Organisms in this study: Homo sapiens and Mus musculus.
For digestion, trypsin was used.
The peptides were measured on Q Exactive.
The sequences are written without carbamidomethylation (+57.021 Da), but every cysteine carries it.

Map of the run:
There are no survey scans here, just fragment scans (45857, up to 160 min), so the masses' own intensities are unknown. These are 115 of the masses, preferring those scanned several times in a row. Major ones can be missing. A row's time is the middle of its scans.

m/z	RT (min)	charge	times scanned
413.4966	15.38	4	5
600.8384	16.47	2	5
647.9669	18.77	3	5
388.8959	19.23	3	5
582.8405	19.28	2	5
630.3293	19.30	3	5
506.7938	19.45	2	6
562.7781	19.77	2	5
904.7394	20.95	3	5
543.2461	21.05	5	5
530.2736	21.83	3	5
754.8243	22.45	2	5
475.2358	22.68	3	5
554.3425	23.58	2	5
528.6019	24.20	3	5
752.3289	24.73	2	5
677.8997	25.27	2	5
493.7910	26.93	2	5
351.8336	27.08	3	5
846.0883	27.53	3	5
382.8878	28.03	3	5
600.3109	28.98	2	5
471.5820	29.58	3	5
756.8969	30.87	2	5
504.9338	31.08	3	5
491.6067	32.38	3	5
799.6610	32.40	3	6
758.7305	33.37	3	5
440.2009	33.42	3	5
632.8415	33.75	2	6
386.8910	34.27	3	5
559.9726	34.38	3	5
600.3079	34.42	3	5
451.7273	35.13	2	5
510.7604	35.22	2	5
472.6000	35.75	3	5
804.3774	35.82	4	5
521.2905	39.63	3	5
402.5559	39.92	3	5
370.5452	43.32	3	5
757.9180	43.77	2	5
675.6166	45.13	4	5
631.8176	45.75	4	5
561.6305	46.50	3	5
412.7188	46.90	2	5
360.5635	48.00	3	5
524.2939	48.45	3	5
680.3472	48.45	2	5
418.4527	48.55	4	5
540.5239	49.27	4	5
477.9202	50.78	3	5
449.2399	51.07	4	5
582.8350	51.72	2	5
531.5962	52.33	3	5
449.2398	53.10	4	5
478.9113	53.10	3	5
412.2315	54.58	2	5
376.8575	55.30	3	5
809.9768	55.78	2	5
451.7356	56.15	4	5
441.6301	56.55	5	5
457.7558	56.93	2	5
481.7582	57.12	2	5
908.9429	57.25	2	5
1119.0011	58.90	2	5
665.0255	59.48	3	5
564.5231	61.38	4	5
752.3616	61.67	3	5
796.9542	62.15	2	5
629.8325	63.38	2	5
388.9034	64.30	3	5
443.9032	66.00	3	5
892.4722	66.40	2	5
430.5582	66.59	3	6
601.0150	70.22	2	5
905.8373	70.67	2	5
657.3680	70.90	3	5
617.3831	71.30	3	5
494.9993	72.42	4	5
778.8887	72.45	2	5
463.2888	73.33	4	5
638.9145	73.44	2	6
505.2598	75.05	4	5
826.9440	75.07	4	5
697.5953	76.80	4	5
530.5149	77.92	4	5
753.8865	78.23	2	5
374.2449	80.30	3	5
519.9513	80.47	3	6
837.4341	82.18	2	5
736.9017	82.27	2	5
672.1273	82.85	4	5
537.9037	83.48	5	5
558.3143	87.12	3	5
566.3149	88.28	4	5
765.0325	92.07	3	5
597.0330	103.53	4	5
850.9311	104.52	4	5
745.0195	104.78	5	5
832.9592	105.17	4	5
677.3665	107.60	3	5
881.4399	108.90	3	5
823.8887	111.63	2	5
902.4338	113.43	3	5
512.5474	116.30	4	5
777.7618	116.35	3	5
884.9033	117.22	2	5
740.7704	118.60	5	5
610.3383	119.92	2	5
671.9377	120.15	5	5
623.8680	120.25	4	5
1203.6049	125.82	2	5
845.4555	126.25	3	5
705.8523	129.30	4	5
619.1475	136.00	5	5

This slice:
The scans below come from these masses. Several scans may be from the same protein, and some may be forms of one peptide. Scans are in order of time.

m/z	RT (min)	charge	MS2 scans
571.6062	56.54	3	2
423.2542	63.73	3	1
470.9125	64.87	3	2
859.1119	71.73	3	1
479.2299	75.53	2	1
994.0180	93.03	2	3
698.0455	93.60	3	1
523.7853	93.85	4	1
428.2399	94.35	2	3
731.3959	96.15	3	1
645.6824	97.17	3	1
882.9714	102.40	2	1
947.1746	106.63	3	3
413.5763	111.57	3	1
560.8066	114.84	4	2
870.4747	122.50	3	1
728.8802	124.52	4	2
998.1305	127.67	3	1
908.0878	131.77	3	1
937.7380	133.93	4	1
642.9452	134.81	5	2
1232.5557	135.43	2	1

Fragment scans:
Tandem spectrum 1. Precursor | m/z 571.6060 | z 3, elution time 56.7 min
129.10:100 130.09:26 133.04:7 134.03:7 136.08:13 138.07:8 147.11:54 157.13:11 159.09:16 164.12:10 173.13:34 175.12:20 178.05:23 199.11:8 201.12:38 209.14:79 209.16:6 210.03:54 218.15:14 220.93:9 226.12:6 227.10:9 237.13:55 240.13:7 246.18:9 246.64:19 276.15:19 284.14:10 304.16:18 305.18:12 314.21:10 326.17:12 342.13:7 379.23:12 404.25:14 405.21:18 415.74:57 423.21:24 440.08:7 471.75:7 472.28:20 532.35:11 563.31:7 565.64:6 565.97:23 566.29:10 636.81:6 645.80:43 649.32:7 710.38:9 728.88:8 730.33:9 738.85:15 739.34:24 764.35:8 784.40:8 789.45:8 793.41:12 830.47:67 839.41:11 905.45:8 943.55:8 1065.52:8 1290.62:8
Best match: HVWPEDCEQKVSAK
Est. probability: 99%
Marked peaks: 129.10 (y1-H2O), 130.09 (y1-NH3), 133.04 (imm. C(cam)), 147.11 (y1), 159.09 (imm. W), 201.12 (y2-NH3), 209.14 (a2), 218.15 (y2), 237.13 (b2), 305.18 (y3), 342.13 (int(PED)), 404.25 (y4), 405.21 (b3-H2O), 423.21 (b3), 532.35 (y5), 636.81 (y11-H2O^2), 645.80 (y11^2), 730.33 (y12-NH3^2), 738.85 (y12^2), 739.34 (b12-H2O^2), 764.35 (b6), 789.45 (y7), 1290.62 (y11)

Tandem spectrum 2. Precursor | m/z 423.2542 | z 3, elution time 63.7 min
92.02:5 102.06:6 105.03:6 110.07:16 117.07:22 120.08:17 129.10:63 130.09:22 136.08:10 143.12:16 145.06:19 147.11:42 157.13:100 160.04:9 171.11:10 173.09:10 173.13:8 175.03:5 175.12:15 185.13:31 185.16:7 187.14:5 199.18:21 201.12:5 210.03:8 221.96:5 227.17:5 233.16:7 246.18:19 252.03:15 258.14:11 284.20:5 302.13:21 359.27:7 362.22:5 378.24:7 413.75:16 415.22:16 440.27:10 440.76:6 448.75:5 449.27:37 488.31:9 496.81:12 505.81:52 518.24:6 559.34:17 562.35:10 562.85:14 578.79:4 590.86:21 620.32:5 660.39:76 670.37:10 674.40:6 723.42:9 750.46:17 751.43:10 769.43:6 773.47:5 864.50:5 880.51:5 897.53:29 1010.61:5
Best match: SGLIFYRKGVK
Est. probability: 99%
Marked peaks: 117.07 (a2), 120.08 (imm. F), 129.10 (y1-H2O), 130.09 (y1-NH3), 136.08 (imm. Y), 145.06 (b2), 147.11 (y1), 246.18 (y2), 258.14 (b3), 284.20 (int(GLI)), 440.76 (y7-NH3^2), 449.27 (y7^2), 505.81 (y8^2), 562.35 (y9^2), 562.85 (y9^2 iso1), 590.86 (y10^2), 750.46 (y6), 880.51 (y7-NH3), 897.53 (y7), 1010.61 (y8)

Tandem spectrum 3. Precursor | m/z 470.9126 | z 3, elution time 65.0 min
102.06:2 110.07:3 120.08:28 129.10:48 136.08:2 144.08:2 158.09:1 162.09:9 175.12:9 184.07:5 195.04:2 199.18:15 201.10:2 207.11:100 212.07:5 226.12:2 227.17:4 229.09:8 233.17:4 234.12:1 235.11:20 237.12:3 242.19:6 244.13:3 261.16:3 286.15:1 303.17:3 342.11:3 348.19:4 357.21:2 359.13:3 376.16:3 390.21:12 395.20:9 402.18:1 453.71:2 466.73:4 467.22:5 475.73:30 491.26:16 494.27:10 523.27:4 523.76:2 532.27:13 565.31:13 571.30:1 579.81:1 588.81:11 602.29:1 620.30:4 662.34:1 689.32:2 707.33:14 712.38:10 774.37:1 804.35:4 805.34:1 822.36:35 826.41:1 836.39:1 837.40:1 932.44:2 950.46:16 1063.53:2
Best match: SFLLKDSETSQR
Est. probability: 99%
Marked peaks: 102.06 (imm. E), 120.08 (imm. F), 158.09 (y1-NH3), 175.12 (y1), 199.18 (int(LL-CO)), 207.11 (a2), 227.17 (int(LL)), 233.17 (int(FL-CO)), 235.11 (b2), 242.19 (int(LK)), 244.13 (int(KD)), 261.16 (int(FL)), 286.15 (y2-NH3), 303.17 (y2), 348.19 (b3), 357.21 (int(LKD)), 390.21 (y3), 466.73 (y8-H2O^2), 467.22 (y8-NH3^2), 475.73 (y8^2), 491.26 (y4), 523.27 (y9-H2O^2), 523.76 (y9-NH3^2), 532.27 (y9^2), 579.81 (y10-H2O^2), 588.81 (y10^2), 602.29 (y5-H2O), 620.30 (y5), 662.34 (y11^2), 689.32 (y6-H2O), 707.33 (y6), 804.35 (y7-H2O), 822.36 (y7), 932.44 (y8-H2O), 950.46 (y8), 1063.53 (y9)
Further peaks fit a co-eluting peptide: NNFAVGYR, 2+, precursor 470.74. Ions: 229.09 (b2), 376.16 (b3), 395.20 (y3), 494.27 (y4), 565.31 (y5), 712.38 (y6)

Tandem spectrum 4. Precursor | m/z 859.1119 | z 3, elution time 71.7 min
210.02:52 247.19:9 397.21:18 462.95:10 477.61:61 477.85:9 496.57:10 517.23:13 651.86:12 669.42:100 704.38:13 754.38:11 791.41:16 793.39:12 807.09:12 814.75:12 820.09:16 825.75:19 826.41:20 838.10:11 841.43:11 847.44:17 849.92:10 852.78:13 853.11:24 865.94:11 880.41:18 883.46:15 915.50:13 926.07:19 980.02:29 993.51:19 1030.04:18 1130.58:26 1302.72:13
Best match: VVADRVQDKTCPVIISSTAHYSK at M+1
Est. probability: 85%
Marked peaks: 397.21 (y3), 651.86 (y12^2), 791.41 (b14^2), 793.39 (y7), 852.78 (p-H2O^3), 853.11 (p-NH3^3), 880.41 (y8), 883.46 (b8), 993.51 (y9), 1302.72 (y12)

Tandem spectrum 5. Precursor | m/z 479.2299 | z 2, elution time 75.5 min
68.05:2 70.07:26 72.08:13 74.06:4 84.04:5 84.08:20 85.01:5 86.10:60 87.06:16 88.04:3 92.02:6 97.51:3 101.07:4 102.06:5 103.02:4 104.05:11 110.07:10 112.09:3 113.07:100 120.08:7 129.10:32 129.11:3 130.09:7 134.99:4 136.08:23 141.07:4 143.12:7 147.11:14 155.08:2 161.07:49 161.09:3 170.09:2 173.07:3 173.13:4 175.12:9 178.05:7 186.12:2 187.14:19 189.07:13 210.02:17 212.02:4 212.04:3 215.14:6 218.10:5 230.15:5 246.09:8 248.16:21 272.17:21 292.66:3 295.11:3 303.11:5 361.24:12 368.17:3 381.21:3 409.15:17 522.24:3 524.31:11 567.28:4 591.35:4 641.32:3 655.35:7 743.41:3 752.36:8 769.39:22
Best match: GMNMYLTK
Est. probability: 99%
Marked peaks: 74.06 (imm. T), 84.08 (imm. K-NH3), 86.10 (imm. L/I), 87.06 (imm. N), 104.05 (imm. M), 129.10 (y1-H2O), 130.09 (y1-NH3), 136.08 (imm. Y), 147.11 (y1), 161.07 (a2), 189.07 (b2), 230.15 (y2-H2O), 248.16 (y2), 303.11 (b3), 361.24 (y3), 409.15 (int(NMY)), 522.24 (int(NMYL)), 524.31 (y4), 655.35 (y5), 752.36 (y6-NH3), 769.39 (y6)

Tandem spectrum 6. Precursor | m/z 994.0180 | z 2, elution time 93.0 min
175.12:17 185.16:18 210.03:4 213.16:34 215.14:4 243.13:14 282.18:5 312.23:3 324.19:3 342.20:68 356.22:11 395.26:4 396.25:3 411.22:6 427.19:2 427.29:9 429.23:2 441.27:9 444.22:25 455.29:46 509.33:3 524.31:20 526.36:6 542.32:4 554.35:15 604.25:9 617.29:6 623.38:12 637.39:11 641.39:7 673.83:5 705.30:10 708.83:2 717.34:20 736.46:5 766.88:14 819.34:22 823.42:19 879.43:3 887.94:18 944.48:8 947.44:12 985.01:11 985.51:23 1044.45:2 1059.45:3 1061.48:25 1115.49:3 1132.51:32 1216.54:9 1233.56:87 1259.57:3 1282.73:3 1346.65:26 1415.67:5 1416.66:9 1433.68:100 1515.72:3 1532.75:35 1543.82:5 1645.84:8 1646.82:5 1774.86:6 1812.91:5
Best match: VLELVSITANKNTCPGDR
Est. probability: 99%
Marked peaks: 175.12 (y1), 185.16 (a2), 213.16 (b2), 215.14 (int(IT)), 243.13 (int(LE)), 324.19 (b3-H2O), 342.20 (b3), 356.22 (int(LEL)), 427.19 (y4-NH3), 427.29 (a4), 429.23 (int(ELVS)), 444.22 (y4), 455.29 (b4), 526.36 (a5), 554.35 (b5), 604.25 (y5), 617.29 (y11^2), 623.38 (b6-H2O), 641.39 (b6), 673.83 (y12^2), 705.30 (y6), 708.83 (y13-NH3^2), 717.34 (y13^2), 736.46 (b7-H2O), 766.88 (y14^2), 819.34 (y7), 823.42 (y15^2), 879.43 (y16-NH3^2), 887.94 (y16^2), 944.48 (y17^2), 947.44 (y8), 985.01 (p-H2O^2), 985.51 (p-NH3^2), 1044.45 (y9-NH3), 1061.48 (y9), 1115.49 (y10-NH3), 1132.51 (y10), 1216.54 (y11-NH3), 1233.56 (y11), 1282.73 (b12), 1346.65 (y12), 1415.67 (y13-H2O), 1416.66 (y13-NH3), 1433.68 (y13), 1515.72 (y14-NH3), 1532.75 (y14), 1543.82 (b14), 1645.84 (y15), 1774.86 (y16), 1812.91 (b17)

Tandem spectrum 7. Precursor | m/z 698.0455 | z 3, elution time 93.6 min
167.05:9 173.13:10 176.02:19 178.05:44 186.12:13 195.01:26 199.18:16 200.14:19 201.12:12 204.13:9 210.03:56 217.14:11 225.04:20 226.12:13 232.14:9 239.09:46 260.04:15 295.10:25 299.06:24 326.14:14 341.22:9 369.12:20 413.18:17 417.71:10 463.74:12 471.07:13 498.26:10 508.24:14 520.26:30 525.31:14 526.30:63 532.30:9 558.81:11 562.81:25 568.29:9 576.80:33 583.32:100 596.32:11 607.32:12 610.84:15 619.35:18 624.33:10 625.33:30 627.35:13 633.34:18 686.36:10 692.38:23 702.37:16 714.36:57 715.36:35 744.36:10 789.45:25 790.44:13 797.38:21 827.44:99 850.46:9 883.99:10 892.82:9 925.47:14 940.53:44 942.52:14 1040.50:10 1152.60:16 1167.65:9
Best match: STHSLVGDKNIILMGPPGAGK
Est. probability: 99%
Marked peaks: 173.13 (int(SL-CO)), 186.12 (y2-H2O), 201.12 (int(SL)), 204.13 (y2), 226.12 (int(PGA)), 326.14 (b3), 341.22 (int(NII)), 413.18 (b4), 508.24 (b5-H2O), 520.26 (b10^2), 526.30 (y6), 568.29 (b11-NH3^2), 576.80 (b11^2), 583.32 (y7), 607.32 (b6-H2O), 625.33 (b6), 633.34 (b12^2), 692.38 (p-NH3^3), 714.36 (y8), 797.38 (b8), 827.44 (y9), 883.99 (y18^2), 925.47 (b9), 940.53 (y10), 1152.60 (b11), 1167.65 (y12)

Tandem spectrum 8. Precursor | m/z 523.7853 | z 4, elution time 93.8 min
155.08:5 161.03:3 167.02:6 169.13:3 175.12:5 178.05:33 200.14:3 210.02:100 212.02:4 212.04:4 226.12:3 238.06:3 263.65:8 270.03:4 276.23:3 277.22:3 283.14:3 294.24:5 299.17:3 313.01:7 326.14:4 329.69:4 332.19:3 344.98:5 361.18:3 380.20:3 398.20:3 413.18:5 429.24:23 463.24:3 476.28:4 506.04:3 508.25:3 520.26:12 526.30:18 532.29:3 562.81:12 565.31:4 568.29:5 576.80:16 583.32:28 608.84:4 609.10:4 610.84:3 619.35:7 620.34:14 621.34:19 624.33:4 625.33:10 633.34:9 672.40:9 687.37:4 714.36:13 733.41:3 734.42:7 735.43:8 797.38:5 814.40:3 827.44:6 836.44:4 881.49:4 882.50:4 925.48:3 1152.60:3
Same neutral mass as scan 7, at another charge and at about the same time. Shared peaks include that scan's b10^2, b11, b11^2, b12^2, y6, y7, y8 and y9.
Best match: STHSLVGDKNIILMGPPGAGK
Est. probability: 99%
Marked peaks: 226.12 (int(PGA)), 263.65 (y6^2), 283.14 (int(PGAG)), 326.14 (b3), 332.19 (y4), 413.18 (b4), 429.24 (y5), 463.24 (b9^2), 508.25 (b5-H2O), 520.26 (b10^2), 526.30 (y6), 568.29 (b11-NH3^2), 576.80 (b11^2), 583.32 (y7), 624.33 (b12-H2O^2), 625.33 (b6), 633.34 (b12^2), 714.36 (y8), 797.38 (b8), 827.44 (y9), 925.48 (b9), 1152.60 (b11)

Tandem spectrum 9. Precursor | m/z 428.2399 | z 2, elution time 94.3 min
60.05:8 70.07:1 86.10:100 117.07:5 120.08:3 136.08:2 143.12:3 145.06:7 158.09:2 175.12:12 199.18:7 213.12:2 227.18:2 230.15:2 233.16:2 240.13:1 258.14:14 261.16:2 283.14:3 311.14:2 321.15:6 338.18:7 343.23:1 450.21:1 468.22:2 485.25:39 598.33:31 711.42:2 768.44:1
Relative to scan 2, this peptide measures about 412.28 Da lighter. Shared peaks include scan 2's b2 and b3. Moved by the same mass: that scan's y6 to 338.18 (y2 here), y7 to 485.25 (y3 here), y8 to 598.33 (y4 here).
Best match: SGLIFYR
Est. probability: 99%
Marked peaks: 60.05 (a1), 86.10 (imm. L/I), 117.07 (a2), 120.08 (imm. F), 136.08 (imm. Y), 145.06 (b2), 158.09 (y1-NH3), 175.12 (y1), 199.18 (int(LI-CO)), 227.18 (int(LI)), 230.15 (a3), 233.16 (int(IF-CO)), 240.13 (b3-H2O), 258.14 (b3), 261.16 (int(IF)), 283.14 (int(FY-CO)), 311.14 (int(FY)), 321.15 (y2-NH3), 338.18 (y2), 468.22 (y3-NH3), 485.25 (y3), 598.33 (y4), 711.42 (y5), 768.44 (y6)

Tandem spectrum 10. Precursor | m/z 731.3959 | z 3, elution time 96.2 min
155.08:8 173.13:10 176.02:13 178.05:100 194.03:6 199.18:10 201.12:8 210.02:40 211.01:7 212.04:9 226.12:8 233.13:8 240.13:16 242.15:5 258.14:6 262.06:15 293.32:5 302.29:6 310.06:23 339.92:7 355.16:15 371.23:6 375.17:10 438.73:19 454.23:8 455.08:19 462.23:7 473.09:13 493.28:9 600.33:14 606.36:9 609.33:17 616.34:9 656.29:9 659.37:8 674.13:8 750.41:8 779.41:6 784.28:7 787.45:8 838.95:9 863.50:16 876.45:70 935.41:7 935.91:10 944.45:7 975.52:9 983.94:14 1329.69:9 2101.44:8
Best match: EKLLEHLPQEVPYNVQQK
Est. probability: 90%
Marked peaks: 240.13 (b2-H2O), 258.14 (b2), 355.16 (int(PQE)), 371.23 (b3), 375.17 (int(PYN)), 438.73 (y7^2), 454.23 (int(PQEV)), 493.28 (int(LLEH)), 600.33 (b10-H2O^2), 609.33 (b10^2), 616.34 (y5), 750.41 (b6), 779.41 (y6), 863.50 (b7), 876.45 (y7), 975.52 (y8)

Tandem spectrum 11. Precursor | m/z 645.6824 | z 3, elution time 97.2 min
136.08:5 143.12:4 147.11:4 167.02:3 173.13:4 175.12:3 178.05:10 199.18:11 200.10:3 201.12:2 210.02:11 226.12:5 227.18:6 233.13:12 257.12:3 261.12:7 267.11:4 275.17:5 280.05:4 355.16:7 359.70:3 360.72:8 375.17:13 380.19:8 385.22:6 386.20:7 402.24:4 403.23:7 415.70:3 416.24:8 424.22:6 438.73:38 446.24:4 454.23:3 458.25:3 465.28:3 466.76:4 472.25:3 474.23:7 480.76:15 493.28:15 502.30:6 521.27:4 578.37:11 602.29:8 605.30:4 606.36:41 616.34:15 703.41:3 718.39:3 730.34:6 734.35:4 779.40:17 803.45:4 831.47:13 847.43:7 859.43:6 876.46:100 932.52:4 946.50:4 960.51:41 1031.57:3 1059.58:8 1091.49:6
Compared with scan 10, this peptide measures about 257.14 Da lighter. Shared peaks include that scan's y5, y6, y7 and y7^2. Shifted by that mass, divided by the ion's charge: scan 10's b6 to 493.28 (b4 here), b7 to 606.36 (b5 here), b10^2 to 480.76 (b8^2 here).
Best match: LLEHLPQEVPYNVQQK
Est. probability: 99%
Marked peaks: 136.08 (imm. Y), 147.11 (y1), 199.18 (a2), 226.12 (int(PQ)), 227.18 (b2), 233.13 (int(PY-CO)), 257.12 (int(QQ)), 261.12 (int(PY)), 267.11 (int(EH)), 275.17 (y2), 355.16 (int(PQE)), 375.17 (int(PYN)), 380.19 (int(LEH)), 385.22 (y3-H2O), 386.20 (y3-NH3), 403.23 (y3), 416.24 (b7^2), 438.73 (y7^2), 454.23 (int(PQEV)), 465.28 (a4), 472.25 (b8-NH3^2), 474.23 (int(VPYN)), 480.76 (b8^2), 493.28 (b4), 502.30 (y4), 578.37 (a5), 602.29 (int(PYNVQ)), 606.36 (b5), 616.34 (y5), 703.41 (b6), 779.40 (y6), 831.47 (b7), 859.43 (y7-NH3), 876.46 (y7), 932.52 (a8), 960.51 (b8), 1059.58 (b9)

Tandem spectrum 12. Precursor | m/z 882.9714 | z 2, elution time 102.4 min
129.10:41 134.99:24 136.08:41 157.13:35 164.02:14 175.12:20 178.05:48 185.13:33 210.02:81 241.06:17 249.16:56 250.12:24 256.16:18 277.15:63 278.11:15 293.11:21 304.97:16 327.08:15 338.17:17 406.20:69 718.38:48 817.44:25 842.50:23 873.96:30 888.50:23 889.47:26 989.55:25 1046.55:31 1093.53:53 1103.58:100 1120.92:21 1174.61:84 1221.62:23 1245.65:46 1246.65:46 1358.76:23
Best match: IYELAAGGTAVGTGLNTR at M+1
Est. probability: 90%
Marked peaks: 136.08 (imm. Y), 157.13 (int(LA-CO)), 175.12 (y1), 185.13 (int(LA)), 249.16 (a2), 256.16 (int(LAA)), 277.15 (b2), 293.11 (int(YE)), 406.20 (b3), 718.38 (b7), 817.44 (y8), 873.96 (p-NH3^2), 888.50 (y9), 989.55 (y10), 1046.55 (b11), 1103.58 (b12), 1174.61 (y13), 1245.65 (y14), 1246.65 (y14 iso1), 1358.76 (y15)

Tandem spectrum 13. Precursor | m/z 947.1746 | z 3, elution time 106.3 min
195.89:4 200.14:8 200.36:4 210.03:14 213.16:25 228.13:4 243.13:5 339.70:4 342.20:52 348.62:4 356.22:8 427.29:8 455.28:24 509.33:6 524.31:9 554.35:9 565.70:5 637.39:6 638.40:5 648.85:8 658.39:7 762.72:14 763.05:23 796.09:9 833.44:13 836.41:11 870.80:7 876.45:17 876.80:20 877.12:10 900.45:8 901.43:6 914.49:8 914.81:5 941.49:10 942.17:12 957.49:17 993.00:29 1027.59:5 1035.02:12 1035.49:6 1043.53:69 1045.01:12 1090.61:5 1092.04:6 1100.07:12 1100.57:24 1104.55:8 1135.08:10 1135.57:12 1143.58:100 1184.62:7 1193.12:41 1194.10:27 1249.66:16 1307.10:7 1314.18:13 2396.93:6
Against scan 6, the neutral mass is about 852.48 Da heavier. Recurring here: scan 6's b2, b3, b4 and b5. Moved by the same mass, divided by the ion's charge: scan 6's y1 to 1027.59 (y10 here), y11^2 to 1043.53 (y20^2 here), y12^2 to 1100.07 (y21^2 here), y13^2 to 1143.58 (y22^2 here), y14^2 to 1193.12 (y23^2 here).
Best match: VLELVSITANKNTCPGDRSAITPGGLR
Est. probability: 90%
Marked peaks: 213.16 (b2), 228.13 (int(GGL)), 243.13 (int(LE)), 342.20 (b3), 356.22 (int(LEL)), 427.29 (a4), 455.28 (b4), 554.35 (b5), 648.85 (y13^2), 833.44 (y24^3), 836.41 (y16^2), 876.45 (y25^3), 900.45 (y17^2), 941.49 (p-NH3^3), 957.49 (y18^2), 993.00 (y19^2), 1027.59 (y10), 1035.02 (y20-NH3^2), 1043.53 (y20^2), 1100.07 (y21^2), 1100.57 (y21^2 iso1), 1135.08 (y22-NH3^2), 1143.58 (y22^2), 1184.62 (y23-NH3^2), 1193.12 (y23^2), 1249.66 (y24^2), 1314.18 (y25^2)

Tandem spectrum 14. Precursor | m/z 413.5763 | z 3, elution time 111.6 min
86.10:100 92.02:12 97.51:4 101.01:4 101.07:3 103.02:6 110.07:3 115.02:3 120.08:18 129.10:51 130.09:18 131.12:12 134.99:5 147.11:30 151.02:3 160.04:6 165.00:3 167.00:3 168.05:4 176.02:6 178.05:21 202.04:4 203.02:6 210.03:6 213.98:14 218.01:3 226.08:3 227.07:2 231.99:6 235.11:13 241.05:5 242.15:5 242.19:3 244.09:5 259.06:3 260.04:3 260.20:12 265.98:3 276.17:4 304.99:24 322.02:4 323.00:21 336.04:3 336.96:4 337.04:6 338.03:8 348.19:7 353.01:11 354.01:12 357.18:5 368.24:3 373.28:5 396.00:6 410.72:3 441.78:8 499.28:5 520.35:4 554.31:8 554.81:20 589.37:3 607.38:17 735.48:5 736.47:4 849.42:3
Best match: LQDFKSFLLK
Est. probability: 99%
Marked peaks: 86.10 (imm. L/I), 101.07 (imm. Q), 120.08 (imm. F), 129.10 (y1-H2O), 130.09 (y1-NH3), 147.11 (y1), 235.11 (int(SF)), 242.15 (b2), 242.19 (y2-H2O), 244.09 (int(QD)), 260.20 (y2), 276.17 (int(FK)), 348.19 (int(SFL)), 357.18 (b3), 368.24 (y6^2), 373.28 (y3), 441.78 (y7^2), 499.28 (y8^2), 520.35 (y4), 554.31 (y9-H2O^2), 554.81 (y9-NH3^2), 589.37 (y5-H2O), 607.38 (y5), 735.48 (y6), 849.42 (b7-NH3)

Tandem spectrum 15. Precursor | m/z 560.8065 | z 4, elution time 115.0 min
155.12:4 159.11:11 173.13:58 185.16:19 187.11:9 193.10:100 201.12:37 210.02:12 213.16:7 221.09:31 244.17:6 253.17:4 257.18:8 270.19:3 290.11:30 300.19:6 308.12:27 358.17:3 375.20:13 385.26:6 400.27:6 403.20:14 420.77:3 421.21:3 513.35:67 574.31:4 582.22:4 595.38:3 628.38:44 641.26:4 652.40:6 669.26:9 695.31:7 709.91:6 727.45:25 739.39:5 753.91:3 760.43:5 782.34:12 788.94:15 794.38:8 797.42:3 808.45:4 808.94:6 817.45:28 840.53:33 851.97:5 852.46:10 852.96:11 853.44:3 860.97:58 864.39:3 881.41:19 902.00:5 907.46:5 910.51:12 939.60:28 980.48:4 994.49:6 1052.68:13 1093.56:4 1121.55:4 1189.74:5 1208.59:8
Best match: GYSLVSGGTDNHLVLVDLRPK
Est. probability: 99%
Marked peaks: 159.11 (int(VS-CO)), 173.13 (int(SL-CO)), 185.16 (int(LV-CO)), 187.11 (int(VS)), 193.10 (a2), 201.12 (int(SL)), 213.16 (int(LV)), 221.09 (b2), 244.17 (y2), 257.18 (y4^2), 270.19 (int(LR)), 290.11 (b3-H2O), 300.19 (int(SLV)), 308.12 (b3), 400.27 (y3), 403.20 (b4-H2O), 420.77 (y7^2), 421.21 (b4), 513.35 (y4), 574.31 (y16^3), 595.38 (y10^2), 628.38 (y5), 652.40 (y11^2), 709.91 (y12^2), 727.45 (y6), 760.43 (y13^2), 788.94 (y14^2), 808.45 (y15-H2O^2), 808.94 (y15-NH3^2), 817.45 (y15^2), 840.53 (y7), 851.97 (y16-H2O^2), 852.46 (y16-NH3^2), 852.96 (y16-NH3^2 iso1), 860.97 (y16^2), 902.00 (y17-NH3^2), 910.51 (y17^2), 939.60 (y8), 1052.68 (y9), 1189.74 (y10)

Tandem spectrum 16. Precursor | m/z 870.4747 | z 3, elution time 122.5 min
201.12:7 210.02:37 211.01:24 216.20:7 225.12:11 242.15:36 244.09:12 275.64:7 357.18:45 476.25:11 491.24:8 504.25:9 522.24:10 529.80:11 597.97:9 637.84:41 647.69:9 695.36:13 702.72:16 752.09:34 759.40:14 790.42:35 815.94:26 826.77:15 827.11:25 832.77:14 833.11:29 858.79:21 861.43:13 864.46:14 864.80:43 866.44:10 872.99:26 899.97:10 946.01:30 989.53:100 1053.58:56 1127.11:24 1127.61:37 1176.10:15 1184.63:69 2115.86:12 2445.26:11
Relative to scan 14, the neutral mass is about 1370.70 Da heavier. The peaks in common include scan 14's b2 and b3. Shifted by that mass, divided by the ion's charge: scan 14's y6^2 to 1053.58 (y18^2 here), y7^2 to 1127.11 (y19^2 here), y8^2 to 1184.63 (y20^2 here).
Best match: LQDFKSFLLKDSETSQRLANLR
Est. probability: 99%
Marked peaks: 225.12 (b2-NH3), 242.15 (b2), 244.09 (int(QD)), 357.18 (b3), 476.25 (a4), 504.25 (b4), 529.80 (y9^2), 637.84 (y11^2), 695.36 (y12^2), 759.40 (y13^2), 815.94 (y14^2), 832.77 (y21^3), 833.11 (y21^3 iso1), 861.43 (b15-H2O^2), 864.46 (p-H2O^3), 864.80 (p-NH3^3), 866.44 (b7), 946.01 (y16^2), 989.53 (y17^2), 1053.58 (y18^2), 1127.11 (y19^2), 1127.61 (y19^2 iso1), 1176.10 (y20-NH3^2), 1184.63 (y20^2)

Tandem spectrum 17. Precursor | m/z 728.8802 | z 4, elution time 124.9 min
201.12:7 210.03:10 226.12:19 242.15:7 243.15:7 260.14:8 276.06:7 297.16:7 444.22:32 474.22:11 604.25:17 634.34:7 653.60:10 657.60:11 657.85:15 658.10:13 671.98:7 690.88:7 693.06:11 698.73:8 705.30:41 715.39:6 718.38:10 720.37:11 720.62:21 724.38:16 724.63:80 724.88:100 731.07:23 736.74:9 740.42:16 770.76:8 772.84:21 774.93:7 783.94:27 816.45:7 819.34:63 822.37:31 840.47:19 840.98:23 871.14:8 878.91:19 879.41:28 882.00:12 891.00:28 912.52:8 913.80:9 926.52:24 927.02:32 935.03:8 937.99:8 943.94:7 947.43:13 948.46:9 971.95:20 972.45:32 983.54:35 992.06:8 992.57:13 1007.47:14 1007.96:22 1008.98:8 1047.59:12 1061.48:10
Against scan 6, the neutral mass is about 925.47 Da heavier. Recurring here: that scan's y4, y5, y6, y7 and y9.
Best match: GLDGARAERVLELVSITANKNTCPGDR
Est. probability: 90%
Marked peaks: 201.12 (int(SI)), 243.15 (int(NK)), 444.22 (y4), 474.22 (y8^2), 604.25 (y5), 634.34 (b12^2), 657.60 (y24^4), 657.85 (y24^4 iso1), 658.10 (y24^4 iso2), 690.88 (b13^2), 698.73 (b20^3), 705.30 (y6), 724.38 (p-H2O^4), 724.63 (p-NH3^4), 724.88 (p-NH3^4 iso1), 736.74 (b21^3), 740.42 (b14^2), 774.93 (b15-H2O^2), 783.94 (b15^2), 819.34 (y7), 840.47 (b16^2), 840.98 (b16^2 iso1), 882.00 (b17-H2O^2), 891.00 (b17^2), 926.52 (b18^2), 927.02 (b18^2 iso1), 983.54 (b19^2), 1047.59 (b20^2), 1061.48 (y9)

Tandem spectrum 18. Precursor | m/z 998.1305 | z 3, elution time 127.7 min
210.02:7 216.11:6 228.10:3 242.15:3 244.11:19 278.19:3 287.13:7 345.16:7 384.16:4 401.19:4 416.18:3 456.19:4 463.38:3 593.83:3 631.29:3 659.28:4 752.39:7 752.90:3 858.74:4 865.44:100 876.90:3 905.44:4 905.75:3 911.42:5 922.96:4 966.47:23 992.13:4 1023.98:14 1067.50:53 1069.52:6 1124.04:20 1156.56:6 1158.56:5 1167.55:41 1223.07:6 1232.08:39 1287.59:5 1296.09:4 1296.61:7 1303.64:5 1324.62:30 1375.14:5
Best match: GWTGQESLSDSDPEMWELLQREKDR
Est. probability: 99%
Marked peaks: 216.11 (a2), 242.15 (int(LQ)), 244.11 (b2), 287.13 (int(TGQ)), 345.16 (b3), 384.16 (b4-H2O), 416.18 (int(TGQE)), 593.83 (y9^2), 659.28 (b6), 752.39 (y11^2), 865.44 (y13^2), 922.96 (y14^2), 966.47 (y15^2), 992.13 (p-H2O^3), 1023.98 (y16^2), 1067.50 (y17^2), 1124.04 (y18^2), 1158.56 (y19-H2O^2), 1167.55 (y19^2), 1223.07 (y20-H2O^2), 1232.08 (y20^2), 1287.59 (y21-NH3^2), 1296.09 (y21^2), 1324.62 (y22^2), 1375.14 (y23^2)

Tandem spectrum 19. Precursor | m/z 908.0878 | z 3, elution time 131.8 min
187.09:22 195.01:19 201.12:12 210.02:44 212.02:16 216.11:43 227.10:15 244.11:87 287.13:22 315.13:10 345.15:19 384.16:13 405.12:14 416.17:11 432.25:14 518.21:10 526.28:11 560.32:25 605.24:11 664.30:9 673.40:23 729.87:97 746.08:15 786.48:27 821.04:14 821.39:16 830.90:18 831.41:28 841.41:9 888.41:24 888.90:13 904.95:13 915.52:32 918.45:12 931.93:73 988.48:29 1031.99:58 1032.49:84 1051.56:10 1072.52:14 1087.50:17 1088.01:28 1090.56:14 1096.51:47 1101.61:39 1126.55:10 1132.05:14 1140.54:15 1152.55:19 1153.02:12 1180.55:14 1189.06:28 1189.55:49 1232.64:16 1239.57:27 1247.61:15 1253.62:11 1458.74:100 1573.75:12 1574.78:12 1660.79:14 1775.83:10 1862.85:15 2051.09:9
Best match: GWTGQESLSDSDPEMWELLQREK at M+1
Est. probability: 99%
Marked peaks: 201.12 (int(SL)), 216.11 (a2), 227.10 (int(PE)), 244.11 (b2), 287.13 (int(TGQ)), 315.13 (int(GQE)), 345.15 (b3), 384.16 (b4-H2O), 405.12 (int(SDSD)), 416.17 (int(TGQE)), 432.25 (y3), 560.32 (y4), 673.40 (y5), 729.87 (y11^2), 786.48 (y6), 830.90 (y13^2), 831.41 (y13^2 iso1), 888.41 (y14^2), 915.52 (y7), 931.93 (y15^2), 988.48 (y16^2), 1031.99 (y17^2), 1032.49 (y17^2 iso1), 1087.50 (y18-H2O^2), 1088.01 (y18-NH3^2), 1096.51 (y18^2), 1101.61 (y8), 1180.55 (y20-NH3^2), 1189.06 (y20^2), 1189.55 (y20^2 iso1), 1232.64 (y9), 1239.57 (y21^2), 1458.74 (y11), 1573.75 (y12), 1660.79 (y13), 1775.83 (y14), 1862.85 (y15)

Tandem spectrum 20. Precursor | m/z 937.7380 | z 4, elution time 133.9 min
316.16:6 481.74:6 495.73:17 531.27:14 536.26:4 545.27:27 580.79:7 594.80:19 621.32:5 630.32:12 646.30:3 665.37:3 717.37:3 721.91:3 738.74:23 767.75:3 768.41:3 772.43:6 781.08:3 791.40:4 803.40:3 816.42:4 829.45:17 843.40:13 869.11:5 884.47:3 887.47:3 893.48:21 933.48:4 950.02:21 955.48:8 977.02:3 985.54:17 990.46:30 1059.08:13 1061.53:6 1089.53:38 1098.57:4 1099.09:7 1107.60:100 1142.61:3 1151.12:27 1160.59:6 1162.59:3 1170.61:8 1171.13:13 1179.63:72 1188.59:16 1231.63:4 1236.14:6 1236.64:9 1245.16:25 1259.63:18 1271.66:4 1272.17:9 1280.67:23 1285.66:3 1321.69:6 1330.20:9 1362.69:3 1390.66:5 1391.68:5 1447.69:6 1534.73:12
Best match: SADVRQGEFVVAMGSPFALQNTITSGIVSSAQRPAR
Est. probability: 90%
Marked peaks: 316.16 (int(PFA)), 495.73 (b9^2), 536.26 (b10-H2O^2), 545.27 (b10^2), 594.80 (b11^2), 621.32 (b12-H2O^2), 630.32 (b12^2), 665.37 (y13^2), 721.91 (y14^2), 738.74 (y21^3), 767.75 (y22^3), 768.41 (y7-NH3), 772.43 (y15^2), 829.45 (y16^2), 843.40 (b8), 884.47 (y17-H2O^2), 893.48 (y17^2), 933.48 (p-NH3^4), 950.02 (y18^2), 977.02 (y19-NH3^2), 985.54 (y19^2), 990.46 (b9), 1059.08 (y20^2), 1089.53 (b10), 1099.09 (y21-NH3^2), 1107.60 (y21^2), 1142.61 (y22-NH3^2), 1151.12 (y22^2), 1179.63 (y23^2), 1188.59 (b11), 1231.63 (a12), 1236.14 (y24-H2O^2), 1236.64 (y24-NH3^2), 1245.16 (y24^2), 1259.63 (b12), 1271.66 (y25-H2O^2), 1272.17 (y25-H2O^2 iso1), 1280.67 (y25^2), 1321.69 (y26-NH3^2), 1330.20 (y26^2), 1362.69 (a13), 1390.66 (b13), 1391.68 (b13 iso1), 1447.69 (b14), 1534.73 (b15)

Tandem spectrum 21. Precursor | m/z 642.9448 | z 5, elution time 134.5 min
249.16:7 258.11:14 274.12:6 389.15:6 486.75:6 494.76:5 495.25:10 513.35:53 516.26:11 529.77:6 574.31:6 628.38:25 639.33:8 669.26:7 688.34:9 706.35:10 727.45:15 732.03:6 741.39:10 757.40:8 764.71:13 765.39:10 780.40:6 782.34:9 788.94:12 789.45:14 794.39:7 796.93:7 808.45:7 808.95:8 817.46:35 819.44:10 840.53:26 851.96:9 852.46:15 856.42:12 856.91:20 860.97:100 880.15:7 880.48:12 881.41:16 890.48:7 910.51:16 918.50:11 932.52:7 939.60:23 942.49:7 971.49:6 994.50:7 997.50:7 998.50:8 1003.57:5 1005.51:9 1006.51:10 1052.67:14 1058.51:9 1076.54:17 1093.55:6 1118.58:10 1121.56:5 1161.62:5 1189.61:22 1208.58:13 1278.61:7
Compared with scan 15, the neutral mass is about 970.49 Da heavier. The peaks in common include that scan's y7, y8, y9, y14^2, y15^2, y16^2, y16^3 and y17^2. Moved by the same mass: that scan's b3 to 1278.61 (b12 here).
Best match: AMADALLERGYSLVSGGTDNHLVLVDLRPK
Est. probability: 99%
Marked peaks: 258.11 (int(ADA)), 274.12 (b3), 389.15 (b4), 513.35 (y4), 574.31 (y16^3), 628.38 (y5), 639.33 (p-H2O^5), 727.45 (y6), 780.40 (b15-H2O^2), 788.94 (y14^2), 789.45 (y14^2 iso1), 808.45 (y15-H2O^2), 808.95 (y15-NH3^2), 817.46 (y15^2), 840.53 (y7), 851.96 (y16-H2O^2), 852.46 (y16-NH3^2), 860.97 (y16^2), 880.15 (y24^3), 880.48 (y24^3 iso1), 910.51 (y17^2), 939.60 (y8), 971.49 (b9), 1052.67 (y9), 1278.61 (b12)

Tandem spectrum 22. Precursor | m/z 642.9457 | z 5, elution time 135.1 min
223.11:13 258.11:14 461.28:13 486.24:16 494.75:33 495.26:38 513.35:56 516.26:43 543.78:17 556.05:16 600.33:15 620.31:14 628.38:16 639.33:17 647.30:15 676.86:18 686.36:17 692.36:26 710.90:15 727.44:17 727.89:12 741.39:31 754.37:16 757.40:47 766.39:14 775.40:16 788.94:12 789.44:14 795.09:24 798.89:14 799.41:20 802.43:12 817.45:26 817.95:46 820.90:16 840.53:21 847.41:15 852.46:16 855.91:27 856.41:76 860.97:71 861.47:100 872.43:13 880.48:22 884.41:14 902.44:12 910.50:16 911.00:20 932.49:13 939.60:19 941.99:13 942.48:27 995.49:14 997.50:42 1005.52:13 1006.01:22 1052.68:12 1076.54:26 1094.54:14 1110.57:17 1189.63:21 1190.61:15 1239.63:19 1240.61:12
The same precursor as scan 21. Shared peaks include that scan's y6, y7, y8, y9, y14^2, y15^2, y16^2 and y17^2.
Best match: AMADALLERGYSLVSGGTDNHLVLVDLRPK
Est. probability: 90%
Marked peaks: 258.11 (int(ADA)), 513.35 (y4), 628.38 (y5), 727.44 (y6), 788.94 (y14^2), 789.44 (y14^2 iso1), 817.45 (y15^2), 817.95 (y15^2 iso1), 840.53 (y7), 852.46 (y16-NH3^2), 860.97 (y16^2), 861.47 (y16^2 iso1), 910.50 (y17^2), 911.00 (y17^2 iso1), 939.60 (y8), 1052.68 (y9)

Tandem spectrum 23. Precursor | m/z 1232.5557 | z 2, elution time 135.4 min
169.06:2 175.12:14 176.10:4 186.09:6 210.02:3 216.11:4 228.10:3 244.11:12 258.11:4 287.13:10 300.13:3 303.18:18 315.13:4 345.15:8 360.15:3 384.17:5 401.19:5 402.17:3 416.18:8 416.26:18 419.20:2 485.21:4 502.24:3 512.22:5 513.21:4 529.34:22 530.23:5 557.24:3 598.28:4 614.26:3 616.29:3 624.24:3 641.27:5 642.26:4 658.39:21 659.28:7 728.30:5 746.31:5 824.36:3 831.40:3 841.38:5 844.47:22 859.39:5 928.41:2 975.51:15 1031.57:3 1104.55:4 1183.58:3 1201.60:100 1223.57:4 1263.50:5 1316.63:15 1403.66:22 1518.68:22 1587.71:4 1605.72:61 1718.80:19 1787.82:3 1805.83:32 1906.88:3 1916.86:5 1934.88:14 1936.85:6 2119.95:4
Relative to scan 18, this peptide measures about 528.27 Da lighter. The peaks in common include that scan's b2, b3 and b6.
Best match: GWTGQESLSDSDPEMWELLQR
Est. probability: 99%
Marked peaks: 175.12 (y1), 186.09 (int(GQ)), 216.11 (a2), 244.11 (b2), 258.11 (int(QE)), 287.13 (int(TGQ)), 303.18 (y2), 315.13 (int(GQE)), 345.15 (b3), 384.17 (b4-H2O), 416.18 (int(TGQE)), 416.26 (y3), 502.24 (a5), 512.22 (b5-H2O), 529.34 (y4), 530.23 (b5), 641.27 (b6-H2O), 658.39 (y5), 659.28 (b6), 728.30 (b7-H2O), 746.31 (b7), 831.40 (a8), 841.38 (b8-H2O), 844.47 (y6), 859.39 (b8), 928.41 (b9-H2O), 975.51 (y7), 1104.55 (y8), 1183.58 (y9-H2O), 1201.60 (y9), 1263.50 (b12), 1316.63 (y10), 1403.66 (y11), 1518.68 (y12), 1587.71 (y13-H2O), 1605.72 (y13), 1718.80 (y14), 1787.82 (y15-H2O), 1805.83 (y15), 1916.86 (y16-H2O), 1934.88 (y16), 2119.95 (y18)

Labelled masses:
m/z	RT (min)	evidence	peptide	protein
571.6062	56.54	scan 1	HVWPEDCEQKVSAK	THNSL1
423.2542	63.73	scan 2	SGLIFYRKGVK	SHMT2
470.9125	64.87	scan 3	SFLLKDSETSQR	SHMT2
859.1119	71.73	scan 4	VVADRVQDKTCPVIISSTAHYSK at M+1	THNSL1
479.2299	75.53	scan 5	GMNMYLTK	NPEPPS (or a close relative)
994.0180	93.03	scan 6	VLELVSITANKNTCPGDR	SHMT2
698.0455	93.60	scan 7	STHSLVGDKNIILMGPPGAGK	THNSL1
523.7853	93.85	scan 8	STHSLVGDKNIILMGPPGAGK	THNSL1
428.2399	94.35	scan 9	SGLIFYR	SHMT2
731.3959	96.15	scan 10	EKLLEHLPQEVPYNVQQK	ERAL1
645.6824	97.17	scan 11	LLEHLPQEVPYNVQQK	ERAL1
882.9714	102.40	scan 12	IYELAAGGTAVGTGLNTR at M+1	FH
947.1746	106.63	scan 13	VLELVSITANKNTCPGDRSAITPGGLR	SHMT2
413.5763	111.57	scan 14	LQDFKSFLLK	SHMT2
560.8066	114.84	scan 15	GYSLVSGGTDNHLVLVDLRPK	SHMT2
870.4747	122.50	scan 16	LQDFKSFLLKDSETSQRLANLR	SHMT2
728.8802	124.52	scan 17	GLDGARAERVLELVSITANKNTCPGDR	SHMT2
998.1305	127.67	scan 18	GWTGQESLSDSDPEMWELLQREKDR	SHMT2
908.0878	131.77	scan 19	GWTGQESLSDSDPEMWELLQREK at M+1	SHMT2
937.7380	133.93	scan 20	SADVRQGEFVVAMGSPFALQNTITSGIVSSAQRPAR	HTRA2
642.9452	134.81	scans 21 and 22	AMADALLERGYSLVSGGTDNHLVLVDLRPK	SHMT2
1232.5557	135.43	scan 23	GWTGQESLSDSDPEMWELLQR	SHMT2

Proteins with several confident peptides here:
- Scans 1, 4, 7 and 8: 3 peptides of Threonine synthase-like 1 (THNSL1, Q8IYQ7). These scans cover residues 48-68, 236-249 and 648-670 of its 743 residues.
- Scans 2, 3, 6, 9, 13, 14, 15, 16, 17, 18, 19, 21, 22 and 23: 13 peptides of Serine hydroxymethyltransferase, mitochondrial (SHMT2, P34897). These scans cover residues 42-66, 287-297, 360-425 and 465-486 of its 504 residues.
- Scans 10 and 11: 2 peptides of GTPase Era, mitochondrial (ERAL1, O75616). These scans cover residues 354-371 of its 437 residues.